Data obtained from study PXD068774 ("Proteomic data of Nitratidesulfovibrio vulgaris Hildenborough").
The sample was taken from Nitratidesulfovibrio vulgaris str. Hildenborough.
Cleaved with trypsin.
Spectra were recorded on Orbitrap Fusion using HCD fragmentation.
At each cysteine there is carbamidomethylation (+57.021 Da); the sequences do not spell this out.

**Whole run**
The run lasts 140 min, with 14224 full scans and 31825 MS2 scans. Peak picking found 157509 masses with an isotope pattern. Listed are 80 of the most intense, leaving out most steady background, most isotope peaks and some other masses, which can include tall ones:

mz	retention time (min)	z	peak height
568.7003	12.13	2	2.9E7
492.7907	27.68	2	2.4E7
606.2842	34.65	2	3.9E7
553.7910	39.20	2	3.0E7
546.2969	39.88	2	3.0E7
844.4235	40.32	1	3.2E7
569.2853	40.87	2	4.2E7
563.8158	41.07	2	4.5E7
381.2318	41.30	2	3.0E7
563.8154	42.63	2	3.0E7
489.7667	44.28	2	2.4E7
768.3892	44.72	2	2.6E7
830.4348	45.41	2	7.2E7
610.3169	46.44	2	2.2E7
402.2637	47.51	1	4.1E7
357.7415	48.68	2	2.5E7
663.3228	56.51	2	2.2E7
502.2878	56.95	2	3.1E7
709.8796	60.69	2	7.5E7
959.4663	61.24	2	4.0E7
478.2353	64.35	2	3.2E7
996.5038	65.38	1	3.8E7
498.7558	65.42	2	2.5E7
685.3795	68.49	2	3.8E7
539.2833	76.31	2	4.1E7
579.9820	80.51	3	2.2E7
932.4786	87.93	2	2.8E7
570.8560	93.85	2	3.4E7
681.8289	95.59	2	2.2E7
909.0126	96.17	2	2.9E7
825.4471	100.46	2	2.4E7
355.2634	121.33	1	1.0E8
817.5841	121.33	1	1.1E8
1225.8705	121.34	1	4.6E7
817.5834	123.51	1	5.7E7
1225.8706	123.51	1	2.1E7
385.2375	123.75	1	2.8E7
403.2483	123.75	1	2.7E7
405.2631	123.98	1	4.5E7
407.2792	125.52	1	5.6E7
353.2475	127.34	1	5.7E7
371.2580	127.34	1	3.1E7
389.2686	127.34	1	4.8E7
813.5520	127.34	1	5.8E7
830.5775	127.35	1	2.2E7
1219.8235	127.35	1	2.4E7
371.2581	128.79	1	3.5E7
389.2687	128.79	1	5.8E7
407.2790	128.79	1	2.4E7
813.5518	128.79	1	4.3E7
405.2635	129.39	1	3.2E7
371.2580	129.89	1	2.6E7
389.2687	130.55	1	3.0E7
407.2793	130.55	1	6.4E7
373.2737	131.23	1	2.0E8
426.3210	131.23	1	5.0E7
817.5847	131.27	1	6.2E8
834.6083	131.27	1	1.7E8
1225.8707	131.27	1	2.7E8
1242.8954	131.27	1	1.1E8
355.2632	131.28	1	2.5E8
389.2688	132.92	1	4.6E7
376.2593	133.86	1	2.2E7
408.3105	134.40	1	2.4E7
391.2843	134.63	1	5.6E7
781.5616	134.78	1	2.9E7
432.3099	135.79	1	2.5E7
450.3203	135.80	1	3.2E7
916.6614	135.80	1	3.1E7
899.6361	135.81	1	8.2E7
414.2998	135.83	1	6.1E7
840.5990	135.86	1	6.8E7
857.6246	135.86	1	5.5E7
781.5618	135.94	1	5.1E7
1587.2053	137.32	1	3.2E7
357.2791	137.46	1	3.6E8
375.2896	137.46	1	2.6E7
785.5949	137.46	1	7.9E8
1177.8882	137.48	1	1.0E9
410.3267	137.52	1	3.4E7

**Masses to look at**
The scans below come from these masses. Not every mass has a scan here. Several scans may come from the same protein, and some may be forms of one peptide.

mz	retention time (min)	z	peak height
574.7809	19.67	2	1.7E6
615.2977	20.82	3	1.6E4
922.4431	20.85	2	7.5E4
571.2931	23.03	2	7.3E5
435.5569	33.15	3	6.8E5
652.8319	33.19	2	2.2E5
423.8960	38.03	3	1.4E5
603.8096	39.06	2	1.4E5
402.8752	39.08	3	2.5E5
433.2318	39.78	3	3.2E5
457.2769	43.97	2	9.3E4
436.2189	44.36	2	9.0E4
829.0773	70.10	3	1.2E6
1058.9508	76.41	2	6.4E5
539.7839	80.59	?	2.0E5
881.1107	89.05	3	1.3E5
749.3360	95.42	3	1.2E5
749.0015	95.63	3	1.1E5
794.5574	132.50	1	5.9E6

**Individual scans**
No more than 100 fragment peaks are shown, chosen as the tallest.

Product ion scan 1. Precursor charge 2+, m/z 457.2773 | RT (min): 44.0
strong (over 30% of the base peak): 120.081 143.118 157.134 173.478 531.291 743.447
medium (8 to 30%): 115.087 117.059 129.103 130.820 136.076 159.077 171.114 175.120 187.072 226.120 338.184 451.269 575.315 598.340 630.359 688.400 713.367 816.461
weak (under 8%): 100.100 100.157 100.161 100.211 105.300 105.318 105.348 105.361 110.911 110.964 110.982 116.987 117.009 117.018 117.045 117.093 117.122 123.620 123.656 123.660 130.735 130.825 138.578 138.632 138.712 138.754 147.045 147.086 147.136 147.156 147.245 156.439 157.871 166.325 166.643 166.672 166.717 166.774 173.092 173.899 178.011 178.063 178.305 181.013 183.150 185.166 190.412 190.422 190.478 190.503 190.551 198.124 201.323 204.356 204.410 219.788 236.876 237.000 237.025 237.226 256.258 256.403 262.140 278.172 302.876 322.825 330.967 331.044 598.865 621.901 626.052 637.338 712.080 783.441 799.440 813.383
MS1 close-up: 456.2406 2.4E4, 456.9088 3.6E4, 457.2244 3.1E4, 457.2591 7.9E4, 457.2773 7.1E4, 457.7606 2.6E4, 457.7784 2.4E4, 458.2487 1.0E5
Hits:
  AVLVNLER	95%
Source protein: DNA-binding response regulator LytR (lytR, Q72EI2)
Fragment matches: 143.12 -> a2, 743.45 -> y6, 531.29 -> y4, 171.11 -> b2, 175.12 -> y1, 630.36 -> y5

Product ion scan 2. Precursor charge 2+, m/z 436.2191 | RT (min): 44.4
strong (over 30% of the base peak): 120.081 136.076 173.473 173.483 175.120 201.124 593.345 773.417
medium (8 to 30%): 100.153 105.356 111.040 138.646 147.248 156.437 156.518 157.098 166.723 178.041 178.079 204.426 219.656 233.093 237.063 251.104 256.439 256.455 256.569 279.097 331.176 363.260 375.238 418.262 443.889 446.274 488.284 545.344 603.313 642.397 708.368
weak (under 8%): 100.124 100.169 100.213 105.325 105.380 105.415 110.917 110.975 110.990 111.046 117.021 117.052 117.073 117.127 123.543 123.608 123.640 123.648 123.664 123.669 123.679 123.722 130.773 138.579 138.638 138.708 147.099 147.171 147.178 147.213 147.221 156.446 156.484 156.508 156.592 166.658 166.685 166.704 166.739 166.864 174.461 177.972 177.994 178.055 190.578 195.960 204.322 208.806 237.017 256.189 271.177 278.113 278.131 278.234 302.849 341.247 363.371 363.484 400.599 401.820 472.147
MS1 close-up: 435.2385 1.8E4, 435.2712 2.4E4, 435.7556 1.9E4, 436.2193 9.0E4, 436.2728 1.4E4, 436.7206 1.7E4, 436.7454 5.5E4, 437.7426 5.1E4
Hits:
  YDFASIR	98%
Source protein: Phosphonate ABC transporter, periplasmic phosphonate-binding protein (DVU_0249, Q72FG5)
Fragment matches: 136.08 -> Imm-Y, 593.35 -> y5, 175.12 -> y1, 120.08 -> Imm-F, 708.37 -> y6, 251.10 -> a2, 446.27 -> y4, 375.24 -> y3, 279.10 -> b2, 271.18 -> y2-17

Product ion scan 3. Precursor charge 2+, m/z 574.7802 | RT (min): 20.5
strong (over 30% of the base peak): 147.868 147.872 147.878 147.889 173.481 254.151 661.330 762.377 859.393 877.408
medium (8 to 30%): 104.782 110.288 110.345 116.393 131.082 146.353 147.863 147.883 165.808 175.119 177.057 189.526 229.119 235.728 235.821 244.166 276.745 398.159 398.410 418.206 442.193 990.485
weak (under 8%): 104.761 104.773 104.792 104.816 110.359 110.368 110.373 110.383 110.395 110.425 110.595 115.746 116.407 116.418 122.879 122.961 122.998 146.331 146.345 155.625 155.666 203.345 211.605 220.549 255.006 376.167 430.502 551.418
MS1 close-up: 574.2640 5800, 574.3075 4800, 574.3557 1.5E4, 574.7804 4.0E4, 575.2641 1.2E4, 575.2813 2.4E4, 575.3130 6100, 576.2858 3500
Hits:
  GTLDTSGVQDR	99%
Source protein: Small ribosomal subunit protein uS12 (rpsL, Q72CI5)
Fragment matches: 877.41 -> y8, 762.38 -> y7, 661.33 -> y6, 859.39 -> y8-18, 254.15 -> b3-18, 418.21 -> y3, 131.08 -> a2, 990.49 -> y9, 244.17 -> a3, 175.12 -> y1

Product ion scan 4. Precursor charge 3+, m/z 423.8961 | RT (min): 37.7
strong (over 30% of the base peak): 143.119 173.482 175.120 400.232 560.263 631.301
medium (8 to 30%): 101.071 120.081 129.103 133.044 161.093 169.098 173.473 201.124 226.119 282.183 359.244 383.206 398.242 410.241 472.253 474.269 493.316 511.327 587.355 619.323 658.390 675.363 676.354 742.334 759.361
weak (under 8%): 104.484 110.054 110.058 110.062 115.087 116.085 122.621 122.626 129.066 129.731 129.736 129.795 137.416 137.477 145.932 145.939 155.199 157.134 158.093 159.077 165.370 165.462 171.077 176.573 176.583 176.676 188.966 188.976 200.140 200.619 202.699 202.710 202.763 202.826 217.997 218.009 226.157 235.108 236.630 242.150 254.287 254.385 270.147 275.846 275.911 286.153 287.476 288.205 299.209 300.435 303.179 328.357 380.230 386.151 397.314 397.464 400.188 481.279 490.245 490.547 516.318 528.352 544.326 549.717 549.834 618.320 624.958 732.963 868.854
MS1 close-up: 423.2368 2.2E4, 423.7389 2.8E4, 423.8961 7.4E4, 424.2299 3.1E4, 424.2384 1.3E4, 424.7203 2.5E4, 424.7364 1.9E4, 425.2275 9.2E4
Hits:
  KTPALQACPQR	98%
Source protein: Small ribosomal subunit protein uS12 (rpsL, Q72CI5)
Fragment matches: 400.23 -> y3, 631.30 -> y5, 175.12 -> y1, 560.26 -> y4, 133.04 -> Imm-C(cam), 398.24 -> b4, 101.07 -> Imm-Q, 383.21 -> y3-17, 282.18 -> int. PAL, 759.36 -> y6, 511.33 -> b5, 742.33 -> y6-17, 410.24 -> int. PALQ, 493.32 -> b5-18, 303.18 -> y2, 481.28 -> int. PALQA, 270.15 -> int. TPA, 158.09 -> y1-17, 380.23 -> b4-18, 200.62 -> y3^2, 299.21 -> a3, 286.15 -> y2-17, 386.15 -> int. CPQ

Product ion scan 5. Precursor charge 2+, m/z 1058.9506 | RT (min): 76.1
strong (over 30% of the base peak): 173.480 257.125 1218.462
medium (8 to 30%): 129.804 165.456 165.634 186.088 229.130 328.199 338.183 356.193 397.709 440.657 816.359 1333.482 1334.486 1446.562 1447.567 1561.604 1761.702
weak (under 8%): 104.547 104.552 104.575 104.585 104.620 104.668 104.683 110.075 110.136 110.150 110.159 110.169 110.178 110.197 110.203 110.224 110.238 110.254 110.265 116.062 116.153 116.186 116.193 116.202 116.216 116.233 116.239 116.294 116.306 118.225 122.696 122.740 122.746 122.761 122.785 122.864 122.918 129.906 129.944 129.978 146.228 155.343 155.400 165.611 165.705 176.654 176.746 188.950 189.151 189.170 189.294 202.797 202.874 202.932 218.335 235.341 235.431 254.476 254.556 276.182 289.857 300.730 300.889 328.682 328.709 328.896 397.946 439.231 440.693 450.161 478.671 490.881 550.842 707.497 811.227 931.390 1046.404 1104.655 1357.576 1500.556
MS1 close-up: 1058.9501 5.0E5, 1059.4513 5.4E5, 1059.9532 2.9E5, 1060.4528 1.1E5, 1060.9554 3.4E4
Hits:
  GAGAVSLDLDGDDDSDFERY	99%
Source protein: Methyl-accepting chemotaxis protein (DVU_0591, Q72EI7)
Fragment matches: 257.13 -> b4, 1218.46 -> y10, 1561.60 -> y13, 328.20 -> a5, 186.09 -> b3, 356.19 -> b5, 1334.49 -> y11 M+1, 1333.48 -> y11, 229.13 -> a4, 1447.57 -> y12 M+1, 1761.70 -> y15, 1446.56 -> y12, 338.18 -> y2, 816.36 -> y6, 931.39 -> y7, 1046.40 -> y8

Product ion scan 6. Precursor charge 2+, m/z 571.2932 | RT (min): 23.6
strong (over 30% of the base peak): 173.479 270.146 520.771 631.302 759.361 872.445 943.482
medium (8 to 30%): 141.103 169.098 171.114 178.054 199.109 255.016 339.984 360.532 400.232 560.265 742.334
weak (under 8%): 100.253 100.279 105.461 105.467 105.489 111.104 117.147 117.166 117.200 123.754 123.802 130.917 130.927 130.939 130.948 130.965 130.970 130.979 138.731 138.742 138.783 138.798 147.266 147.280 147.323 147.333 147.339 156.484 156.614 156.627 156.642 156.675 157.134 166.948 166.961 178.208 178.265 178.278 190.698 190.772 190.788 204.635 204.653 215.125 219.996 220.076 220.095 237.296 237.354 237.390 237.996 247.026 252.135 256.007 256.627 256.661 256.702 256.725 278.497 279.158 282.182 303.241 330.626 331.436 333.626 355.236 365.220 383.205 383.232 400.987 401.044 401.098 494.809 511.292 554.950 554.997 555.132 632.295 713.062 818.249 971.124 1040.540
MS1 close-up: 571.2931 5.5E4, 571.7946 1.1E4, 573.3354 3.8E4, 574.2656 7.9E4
Relative to scan 4, this peptide measures about 128.09 Da lighter. Recurring here: that scan's y3, y4, y5 and y6. Shifted by that mass: scan 4's b4 to 270.15 (b3 here), b5 to 383.23 (b4 here).
Hits:
  TPALQACPQR	99%
Source protein: Small ribosomal subunit protein uS12 (rpsL, Q72CI5)
Fragment matches: 759.36 -> y6, 631.30 -> y5, 872.45 -> y7, 943.48 -> y8, 270.15 -> b3, 520.77 -> y9^2, 199.11 -> b2, 169.10 -> int. PA, 400.23 -> y3, 560.27 -> y4, 171.11 -> a2, 742.33 -> y6-17, 141.10 -> int. PA-28, 383.23 -> b4, 252.14 -> b3-18, 282.18 -> int. PAL, 383.21 -> y3-17, 1040.54 -> y9, 511.29 -> b5, 355.24 -> a4, 365.22 -> b4-18

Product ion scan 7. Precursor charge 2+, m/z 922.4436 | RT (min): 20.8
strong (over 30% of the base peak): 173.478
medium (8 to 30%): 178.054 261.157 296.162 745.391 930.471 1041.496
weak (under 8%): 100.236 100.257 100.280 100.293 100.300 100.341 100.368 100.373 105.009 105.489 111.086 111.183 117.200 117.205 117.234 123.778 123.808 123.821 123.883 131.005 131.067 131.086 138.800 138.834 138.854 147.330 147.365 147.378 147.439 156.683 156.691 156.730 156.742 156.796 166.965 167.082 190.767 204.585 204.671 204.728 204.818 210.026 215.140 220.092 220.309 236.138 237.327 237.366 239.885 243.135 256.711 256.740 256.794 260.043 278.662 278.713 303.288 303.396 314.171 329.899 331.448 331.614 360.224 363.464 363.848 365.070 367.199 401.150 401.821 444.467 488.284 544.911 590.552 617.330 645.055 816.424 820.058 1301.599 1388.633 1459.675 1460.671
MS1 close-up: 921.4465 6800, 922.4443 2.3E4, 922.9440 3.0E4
Hits:
  EIAAASNEQNAGAEQVNK	99%
Source protein: Methyl-accepting chemotaxis protein (DVU_0591, Q72EI7)
Fragment matches: 745.39 -> y7, 261.16 -> y2, 296.16 -> b3-18, 1041.50 -> y10-17, 930.47 -> y9, 816.42 -> y8, 215.14 -> a2, 1460.67 -> y14 M+1, 243.14 -> b2, 1459.68 -> y14, 617.33 -> y5, 1301.60 -> y12, 1388.63 -> y13, 360.22 -> y3, 488.28 -> y4, 314.17 -> b3, 367.20 -> b4-18

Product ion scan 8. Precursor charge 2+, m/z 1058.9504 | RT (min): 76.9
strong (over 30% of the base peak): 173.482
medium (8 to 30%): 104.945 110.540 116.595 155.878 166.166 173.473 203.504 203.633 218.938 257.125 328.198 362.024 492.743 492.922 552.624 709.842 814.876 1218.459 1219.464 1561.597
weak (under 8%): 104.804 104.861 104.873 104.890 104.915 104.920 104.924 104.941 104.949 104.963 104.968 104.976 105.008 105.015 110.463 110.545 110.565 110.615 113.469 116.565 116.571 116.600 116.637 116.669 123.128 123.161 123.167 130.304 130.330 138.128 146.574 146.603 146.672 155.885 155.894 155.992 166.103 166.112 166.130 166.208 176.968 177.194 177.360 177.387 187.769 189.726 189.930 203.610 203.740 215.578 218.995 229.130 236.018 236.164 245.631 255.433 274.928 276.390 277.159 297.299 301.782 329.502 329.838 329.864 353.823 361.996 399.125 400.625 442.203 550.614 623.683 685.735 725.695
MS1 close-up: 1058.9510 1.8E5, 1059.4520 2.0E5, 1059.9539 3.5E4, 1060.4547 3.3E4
Same precursor as scan 5. Shared peaks include scan 5's b4, y10 and y13.
Hits:
  GAGAVSLDLDGDDDSDFERY	60%
Source protein: Methyl-accepting chemotaxis protein (DVU_0591, Q72EI7), if the peptide is right
Fragment matches: 257.13 -> b4, 1219.46 -> y10 M+1, 1218.46 -> y10, 1561.60 -> y13, 229.13 -> a4

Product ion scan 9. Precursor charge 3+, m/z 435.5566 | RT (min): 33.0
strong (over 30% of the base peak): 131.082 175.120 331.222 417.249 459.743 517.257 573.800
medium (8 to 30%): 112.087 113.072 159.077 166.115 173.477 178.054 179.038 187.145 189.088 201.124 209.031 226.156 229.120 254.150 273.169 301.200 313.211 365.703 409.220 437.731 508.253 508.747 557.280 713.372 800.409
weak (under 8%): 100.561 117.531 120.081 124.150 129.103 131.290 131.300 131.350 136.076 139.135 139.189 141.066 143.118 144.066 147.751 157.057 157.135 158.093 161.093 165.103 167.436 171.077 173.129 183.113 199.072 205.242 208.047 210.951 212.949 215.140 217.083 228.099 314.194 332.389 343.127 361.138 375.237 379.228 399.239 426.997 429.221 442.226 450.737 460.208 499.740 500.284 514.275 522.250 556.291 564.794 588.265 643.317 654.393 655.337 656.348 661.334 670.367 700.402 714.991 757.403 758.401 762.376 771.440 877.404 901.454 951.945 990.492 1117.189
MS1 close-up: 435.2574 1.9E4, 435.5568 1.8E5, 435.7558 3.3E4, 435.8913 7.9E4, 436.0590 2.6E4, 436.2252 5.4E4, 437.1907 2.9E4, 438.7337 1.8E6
Hits:
  GTLDTSGVQDRR	99%
Source protein: Small ribosomal subunit protein uS12 (rpsL, Q72CI5)
Fragment matches: 459.74 -> y8^2, 517.26 -> y9^2, 573.80 -> y10^2, 331.22 -> y2, 131.08 -> a2, 175.12 -> y1, 409.22 -> y7^2, 159.08 -> b2, 166.12 -> y2^2, 713.37 -> y6-17, 557.28 -> y4-17, 187.15 -> int. TL-28, 508.25 -> y9-18^2, 201.12 -> int. LD-28, 189.09 -> int. TS, 365.70 -> y6^2, 800.41 -> y7-17, 254.15 -> b3-18, 229.12 -> int. LD, 508.75 -> y9-17^2, 313.21 -> y2-18, 112.09 -> Imm-R-17, 217.08 -> int. DT, 141.07 -> b2-18, 314.19 -> y2-17, 564.79 -> y10-18^2, 429.22 -> y3-17, 361.14 -> int. DTSG, 199.07 -> int. DT-18, 158.09 -> y1-17, 450.74 -> y8-18^2, 215.14 -> int. TL, 161.09 -> int. TS-28, 656.35 -> y5-17, 171.08 -> int. TS-18, 901.45 -> y8-17

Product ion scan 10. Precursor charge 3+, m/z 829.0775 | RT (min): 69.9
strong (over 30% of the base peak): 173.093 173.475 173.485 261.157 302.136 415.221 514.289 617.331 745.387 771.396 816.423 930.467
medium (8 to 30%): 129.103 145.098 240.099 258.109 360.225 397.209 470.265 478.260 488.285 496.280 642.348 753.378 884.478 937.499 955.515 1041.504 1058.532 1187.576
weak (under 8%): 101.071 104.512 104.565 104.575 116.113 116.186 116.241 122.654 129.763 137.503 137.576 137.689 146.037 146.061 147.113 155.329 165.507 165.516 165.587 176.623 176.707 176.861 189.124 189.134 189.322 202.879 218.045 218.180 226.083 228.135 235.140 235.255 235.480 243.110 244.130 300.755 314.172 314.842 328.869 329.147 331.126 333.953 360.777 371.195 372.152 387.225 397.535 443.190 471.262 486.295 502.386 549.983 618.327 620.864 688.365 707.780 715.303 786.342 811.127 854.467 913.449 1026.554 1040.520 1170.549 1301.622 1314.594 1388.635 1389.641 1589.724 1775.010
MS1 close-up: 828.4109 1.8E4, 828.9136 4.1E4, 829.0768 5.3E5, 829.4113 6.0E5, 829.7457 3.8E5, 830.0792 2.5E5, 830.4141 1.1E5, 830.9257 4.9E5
Relative to scan 7, the neutral mass is about 641.34 Da heavier. Shared peaks include scan 7's y3, y4, y5, y7, y8, y9, y12 and y13. Moved by the same mass: scan 7's b2 to 884.48 (b8 here), b3 to 955.52 (b9 here).
Hits:
  TAELVQEIAAASNEQNAGAEQVNK	99%
Source protein: Methyl-accepting chemotaxis protein (DVU_0591, Q72EI7)
Fragment matches: 745.39 -> y7, 302.14 -> b3, 930.47 -> y9, 816.42 -> y8, 173.09 -> b2, 261.16 -> y2, 771.40 -> b7, 415.22 -> b4, 617.33 -> y5, 514.29 -> b5, 145.10 -> a2, 360.23 -> y3, 258.11 -> int. QE, 488.29 -> y4, 884.48 -> b8, 470.27 -> int. ELVQ, 1058.53 -> y10, 1187.58 -> y11, 129.10 -> y1-18, 955.52 -> b9, 240.10 -> int. QE-18, 397.21 -> b4-18, 1041.50 -> y10-17, 753.38 -> b7-18, 642.35 -> b6, 496.28 -> b5-18, 937.50 -> b9-18, 688.37 -> y6, 228.14 -> int. VQ, 486.30 -> a5, 913.45 -> y9-17, 147.11 -> y1, 387.23 -> a4, 101.07 -> Imm-Q, 1389.64 -> y13 M+1, 314.17 -> int. AEL, 471.26 -> y4-17, 244.13 -> y2-17, 1026.55 -> b10, 331.13 -> int. SNE, 1170.55 -> y11-17, 243.11 -> int. QN, 1040.52 -> y10-18, 371.20 -> int. QEI, 329.15 -> int. AEQ, 443.19 -> int. EQNA, 372.15 -> int. NEQ, 1388.64 -> y13, 1301.62 -> y12

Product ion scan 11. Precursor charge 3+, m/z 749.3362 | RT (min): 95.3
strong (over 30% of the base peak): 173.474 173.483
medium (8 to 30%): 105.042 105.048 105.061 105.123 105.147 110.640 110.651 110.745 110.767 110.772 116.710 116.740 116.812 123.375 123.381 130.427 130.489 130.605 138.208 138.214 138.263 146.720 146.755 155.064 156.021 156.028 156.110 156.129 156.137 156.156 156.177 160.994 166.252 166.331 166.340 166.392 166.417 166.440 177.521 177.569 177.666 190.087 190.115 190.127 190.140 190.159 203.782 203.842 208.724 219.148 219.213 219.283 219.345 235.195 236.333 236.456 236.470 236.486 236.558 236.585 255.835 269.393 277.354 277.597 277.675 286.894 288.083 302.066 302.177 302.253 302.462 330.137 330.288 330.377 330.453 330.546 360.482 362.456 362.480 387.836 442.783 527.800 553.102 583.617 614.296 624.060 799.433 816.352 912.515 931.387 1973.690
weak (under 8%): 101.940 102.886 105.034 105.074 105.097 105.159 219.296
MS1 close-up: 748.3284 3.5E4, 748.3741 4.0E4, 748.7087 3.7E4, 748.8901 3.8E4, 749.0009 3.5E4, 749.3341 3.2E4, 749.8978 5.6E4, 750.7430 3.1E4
Hits:
  KGAGAVSLDLDGDDDSDFERY isolated at M+1	90%
Source protein: Methyl-accepting chemotaxis protein (DVU_0591, Q72EI7)
Fragment matches: 799.43 -> b9, 614.30 -> y4, 816.35 -> y6, 912.52 -> b10, 931.39 -> y7

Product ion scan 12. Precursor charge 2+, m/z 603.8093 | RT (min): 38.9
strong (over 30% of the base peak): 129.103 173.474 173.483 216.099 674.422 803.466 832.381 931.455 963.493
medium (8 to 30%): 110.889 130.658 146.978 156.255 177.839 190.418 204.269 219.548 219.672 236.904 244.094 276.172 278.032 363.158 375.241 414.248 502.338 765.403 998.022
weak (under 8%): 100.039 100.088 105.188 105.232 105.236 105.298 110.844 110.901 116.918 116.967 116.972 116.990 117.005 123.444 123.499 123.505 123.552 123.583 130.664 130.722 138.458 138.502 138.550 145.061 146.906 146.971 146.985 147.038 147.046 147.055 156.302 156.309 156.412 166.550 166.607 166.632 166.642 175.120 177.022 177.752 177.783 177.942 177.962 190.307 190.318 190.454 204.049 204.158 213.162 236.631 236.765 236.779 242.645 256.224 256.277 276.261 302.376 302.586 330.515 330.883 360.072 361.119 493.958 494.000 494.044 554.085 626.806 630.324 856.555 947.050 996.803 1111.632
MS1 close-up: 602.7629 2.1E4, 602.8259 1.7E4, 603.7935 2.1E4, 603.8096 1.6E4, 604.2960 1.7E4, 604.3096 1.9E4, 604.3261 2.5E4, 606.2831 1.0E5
Hits:
  FKVSDTDAPAR	90%
Source protein: Methyl-accepting chemotaxis protein (DVU_0591, Q72EI7)
Fragment matches: 931.46 -> y9, 832.38 -> y8, 414.25 -> y4, 276.17 -> b2, 375.24 -> b3, 175.12 -> y1, 630.32 -> y6

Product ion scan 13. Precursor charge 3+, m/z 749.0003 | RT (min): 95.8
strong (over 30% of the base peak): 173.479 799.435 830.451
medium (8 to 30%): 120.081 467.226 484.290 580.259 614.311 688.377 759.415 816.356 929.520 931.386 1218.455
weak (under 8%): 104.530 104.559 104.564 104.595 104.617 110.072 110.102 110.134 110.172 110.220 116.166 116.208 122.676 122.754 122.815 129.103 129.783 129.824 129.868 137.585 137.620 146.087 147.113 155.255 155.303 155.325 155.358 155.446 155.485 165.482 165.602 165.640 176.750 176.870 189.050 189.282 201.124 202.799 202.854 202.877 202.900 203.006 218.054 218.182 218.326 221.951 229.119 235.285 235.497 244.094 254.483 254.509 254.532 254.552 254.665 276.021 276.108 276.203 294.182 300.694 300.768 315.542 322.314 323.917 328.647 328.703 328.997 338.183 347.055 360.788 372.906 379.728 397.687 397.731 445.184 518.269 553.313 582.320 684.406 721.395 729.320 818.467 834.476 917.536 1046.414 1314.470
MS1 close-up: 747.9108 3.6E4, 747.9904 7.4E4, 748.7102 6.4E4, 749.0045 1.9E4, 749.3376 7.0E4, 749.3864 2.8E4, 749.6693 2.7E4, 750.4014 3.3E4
Compared with scan 5, the neutral mass is about 128.09 Da heavier. The peaks in common include scan 5's y2, y6, y7, y8 and y10. Moved by the same mass: scan 5's b5 to 484.29 (b6 here).
Hits:
  KGAGAVSLDLDGDDDSDFERY	99%
Source protein: Methyl-accepting chemotaxis protein (DVU_0591, Q72EI7)
Fragment matches: 799.44 -> b9, 1218.46 -> y10, 816.36 -> y6, 931.39 -> y7, 120.08 -> b3-18^2, 484.29 -> b6, 467.23 -> y3, 684.41 -> b8, 1046.41 -> y8, 338.18 -> y2, 729.32 -> y5, 553.31 -> b7-18

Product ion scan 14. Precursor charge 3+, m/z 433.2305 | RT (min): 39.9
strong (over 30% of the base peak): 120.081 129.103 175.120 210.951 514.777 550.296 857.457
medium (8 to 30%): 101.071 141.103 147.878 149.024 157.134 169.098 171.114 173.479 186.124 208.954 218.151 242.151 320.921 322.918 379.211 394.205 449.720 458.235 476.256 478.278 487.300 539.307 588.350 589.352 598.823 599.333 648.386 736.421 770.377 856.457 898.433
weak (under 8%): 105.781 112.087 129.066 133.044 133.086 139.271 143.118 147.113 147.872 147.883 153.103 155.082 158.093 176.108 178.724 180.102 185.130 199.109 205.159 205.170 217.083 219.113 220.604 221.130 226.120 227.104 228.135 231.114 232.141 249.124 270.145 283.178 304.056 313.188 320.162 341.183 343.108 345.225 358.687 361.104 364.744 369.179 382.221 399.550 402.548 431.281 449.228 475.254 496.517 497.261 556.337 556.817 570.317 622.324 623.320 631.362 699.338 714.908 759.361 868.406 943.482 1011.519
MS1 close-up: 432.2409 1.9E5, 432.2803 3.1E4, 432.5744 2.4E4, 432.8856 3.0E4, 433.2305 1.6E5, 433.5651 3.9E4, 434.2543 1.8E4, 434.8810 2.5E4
Compared with scan 6, the neutral mass is about 156.10 Da heavier. The peaks in common include that scan's b2 and b3. Moved by the same mass, divided by the ion's charge: scan 6's y3 to 556.34 (y4 here), y9^2 to 598.82 (y10^2 here).
Hits:
  TPALQACPQRR	99%
Source protein: Small ribosomal subunit protein uS12 (rpsL, Q72CI5)
Fragment matches: 550.30 -> y9^2, 514.78 -> y8^2, 175.12 -> y1, 598.82 -> y10^2, 458.24 -> y7^2, 770.38 -> y6-17, 539.31 -> y4-17, 171.11 -> a2, 242.15 -> a3, 394.21 -> y6^2, 101.07 -> Imm-Q, 449.72 -> y7-17^2, 898.43 -> y7-17, 399.55 -> y10^3, 313.19 -> int. ALQ, 199.11 -> b2, 112.09 -> Imm-R-17, 699.34 -> y5-17, 158.09 -> y1-17, 556.34 -> y4, 270.15 -> b3, 358.69 -> y5^2, 133.04 -> Imm-C(cam), 382.22 -> int. PQR, 1011.52 -> y8-17

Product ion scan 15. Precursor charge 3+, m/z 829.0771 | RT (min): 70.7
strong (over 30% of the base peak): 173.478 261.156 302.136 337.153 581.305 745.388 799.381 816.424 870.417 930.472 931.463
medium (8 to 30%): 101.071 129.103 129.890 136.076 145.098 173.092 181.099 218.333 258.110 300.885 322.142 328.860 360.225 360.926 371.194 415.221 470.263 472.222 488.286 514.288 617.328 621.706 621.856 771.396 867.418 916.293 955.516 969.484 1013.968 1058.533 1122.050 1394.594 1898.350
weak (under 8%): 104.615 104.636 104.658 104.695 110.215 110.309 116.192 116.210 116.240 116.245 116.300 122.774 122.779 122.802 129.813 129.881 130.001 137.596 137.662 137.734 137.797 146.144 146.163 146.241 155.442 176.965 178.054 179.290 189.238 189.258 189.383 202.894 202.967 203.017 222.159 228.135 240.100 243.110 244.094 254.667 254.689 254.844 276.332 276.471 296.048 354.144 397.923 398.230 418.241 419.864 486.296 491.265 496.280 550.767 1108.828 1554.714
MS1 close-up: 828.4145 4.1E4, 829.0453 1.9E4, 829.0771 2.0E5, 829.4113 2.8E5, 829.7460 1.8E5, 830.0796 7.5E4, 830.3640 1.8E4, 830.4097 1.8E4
Same precursor as scan 10. The peaks in common include scan 10's y2, y3, y4, y5, y7, y8, y9 and y10.
Hits:
  TAELVQEIAAASNEQNAGAEQVNK	99%
Source protein: Methyl-accepting chemotaxis protein (DVU_0591, Q72EI7)
Fragment matches: 745.39 -> y7, 261.16 -> y2, 302.14 -> b3, 930.47 -> y9, 816.42 -> y8, 173.09 -> b2, 415.22 -> b4, 258.11 -> int. GAE, 514.29 -> b5, 145.10 -> a2, 771.40 -> b7, 1058.53 -> y10, 360.23 -> y3, 617.33 -> y5, 371.19 -> int. QEI, 955.52 -> b9, 129.10 -> y1-18, 470.26 -> int. ELVQ, 488.29 -> y4, 101.07 -> Imm-Q, 243.11 -> int. NAG, 240.10 -> int. GAE-18, 486.30 -> a5, 496.28 -> b5-18

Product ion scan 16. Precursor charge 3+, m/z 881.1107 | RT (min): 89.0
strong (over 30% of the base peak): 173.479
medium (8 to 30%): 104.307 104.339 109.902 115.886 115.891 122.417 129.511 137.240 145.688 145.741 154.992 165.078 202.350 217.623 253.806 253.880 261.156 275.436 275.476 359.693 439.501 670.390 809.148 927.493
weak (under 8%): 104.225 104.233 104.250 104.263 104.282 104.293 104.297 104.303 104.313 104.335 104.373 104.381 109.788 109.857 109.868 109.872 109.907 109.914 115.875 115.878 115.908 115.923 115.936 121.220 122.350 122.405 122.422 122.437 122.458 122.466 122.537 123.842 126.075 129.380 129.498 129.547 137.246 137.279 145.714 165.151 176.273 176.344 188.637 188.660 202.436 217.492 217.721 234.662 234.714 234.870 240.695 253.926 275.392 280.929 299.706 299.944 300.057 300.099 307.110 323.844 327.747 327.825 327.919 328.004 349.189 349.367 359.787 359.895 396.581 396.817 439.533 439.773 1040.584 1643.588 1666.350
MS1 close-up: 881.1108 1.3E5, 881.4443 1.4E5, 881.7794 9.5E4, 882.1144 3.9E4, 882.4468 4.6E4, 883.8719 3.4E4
Relative to scan 10, this peptide measures about 156.10 Da heavier. The peaks in common include that scan's y2. Shifted by that mass: scan 10's b5 to 670.39 (b6 here), b7 to 927.49 (b8 here), b8 to 1040.58 (b9 here).
Hits:
  RTAELVQEIAAASNEQNAGAEQVNK	60%
Source protein: Methyl-accepting chemotaxis protein (DVU_0591, Q72EI7), if the peptide is right
Fragment matches: 927.49 -> b8, 670.39 -> b6, 261.16 -> y2, 1040.58 -> b9

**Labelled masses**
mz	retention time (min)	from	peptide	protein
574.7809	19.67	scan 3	GTLDTSGVQDR	rpsL
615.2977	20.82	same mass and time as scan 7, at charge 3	EIAAASNEQNAGAEQVNK	Methyl-accepting chemotaxis protein (Q72EI7)
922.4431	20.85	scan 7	EIAAASNEQNAGAEQVNK	Methyl-accepting chemotaxis protein (Q72EI7)
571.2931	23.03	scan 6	TPALQACPQR	rpsL
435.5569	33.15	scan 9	GTLDTSGVQDRR	rpsL
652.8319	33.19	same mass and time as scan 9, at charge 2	GTLDTSGVQDRR	rpsL
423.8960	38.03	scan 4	KTPALQACPQR	rpsL
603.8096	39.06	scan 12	FKVSDTDAPAR	Methyl-accepting chemotaxis protein (Q72EI7)
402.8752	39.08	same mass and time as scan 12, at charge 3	FKVSDTDAPAR	Methyl-accepting chemotaxis protein (Q72EI7)
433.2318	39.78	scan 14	TPALQACPQRR	rpsL
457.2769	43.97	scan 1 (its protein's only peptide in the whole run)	AVLVNLER	lytR (rests on one peptide)
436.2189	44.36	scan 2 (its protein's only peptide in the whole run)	YDFASIR	Phosphonate ABC transporter, periplasmic phosphonate-binding protein (Q72FG5) (rests on one peptide)
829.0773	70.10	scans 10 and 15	TAELVQEIAAASNEQNAGAEQVNK	Methyl-accepting chemotaxis protein (Q72EI7)
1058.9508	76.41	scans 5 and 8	GAGAVSLDLDGDDDSDFERY	Methyl-accepting chemotaxis protein (Q72EI7)
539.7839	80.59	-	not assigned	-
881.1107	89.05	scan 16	RTAELVQEIAAASNEQNAGAEQVNK (uncertain)	Methyl-accepting chemotaxis protein (Q72EI7), if the peptide is right
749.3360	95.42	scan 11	KGAGAVSLDLDGDDDSDFERY isolated at M+1	Methyl-accepting chemotaxis protein (Q72EI7)
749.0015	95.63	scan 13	KGAGAVSLDLDGDDDSDFERY	Methyl-accepting chemotaxis protein (Q72EI7)
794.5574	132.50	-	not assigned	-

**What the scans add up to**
- Scans 3, 4, 6, 9 and 14: 5 peptides of Small ribosomal subunit protein uS12 (rpsL, Q72CI5). These scans cover residues 20-31 and 100-111 of its 123 residues.
- Scans 5, 7, 10, 11, 12, 13 and 15: 5 peptides of Methyl-accepting chemotaxis protein (DVU_0591, Q72EI7). These scans cover residues 536-559, 599-609 and 632-652 of its 652 residues. Scans 8 and 16 may belong here too.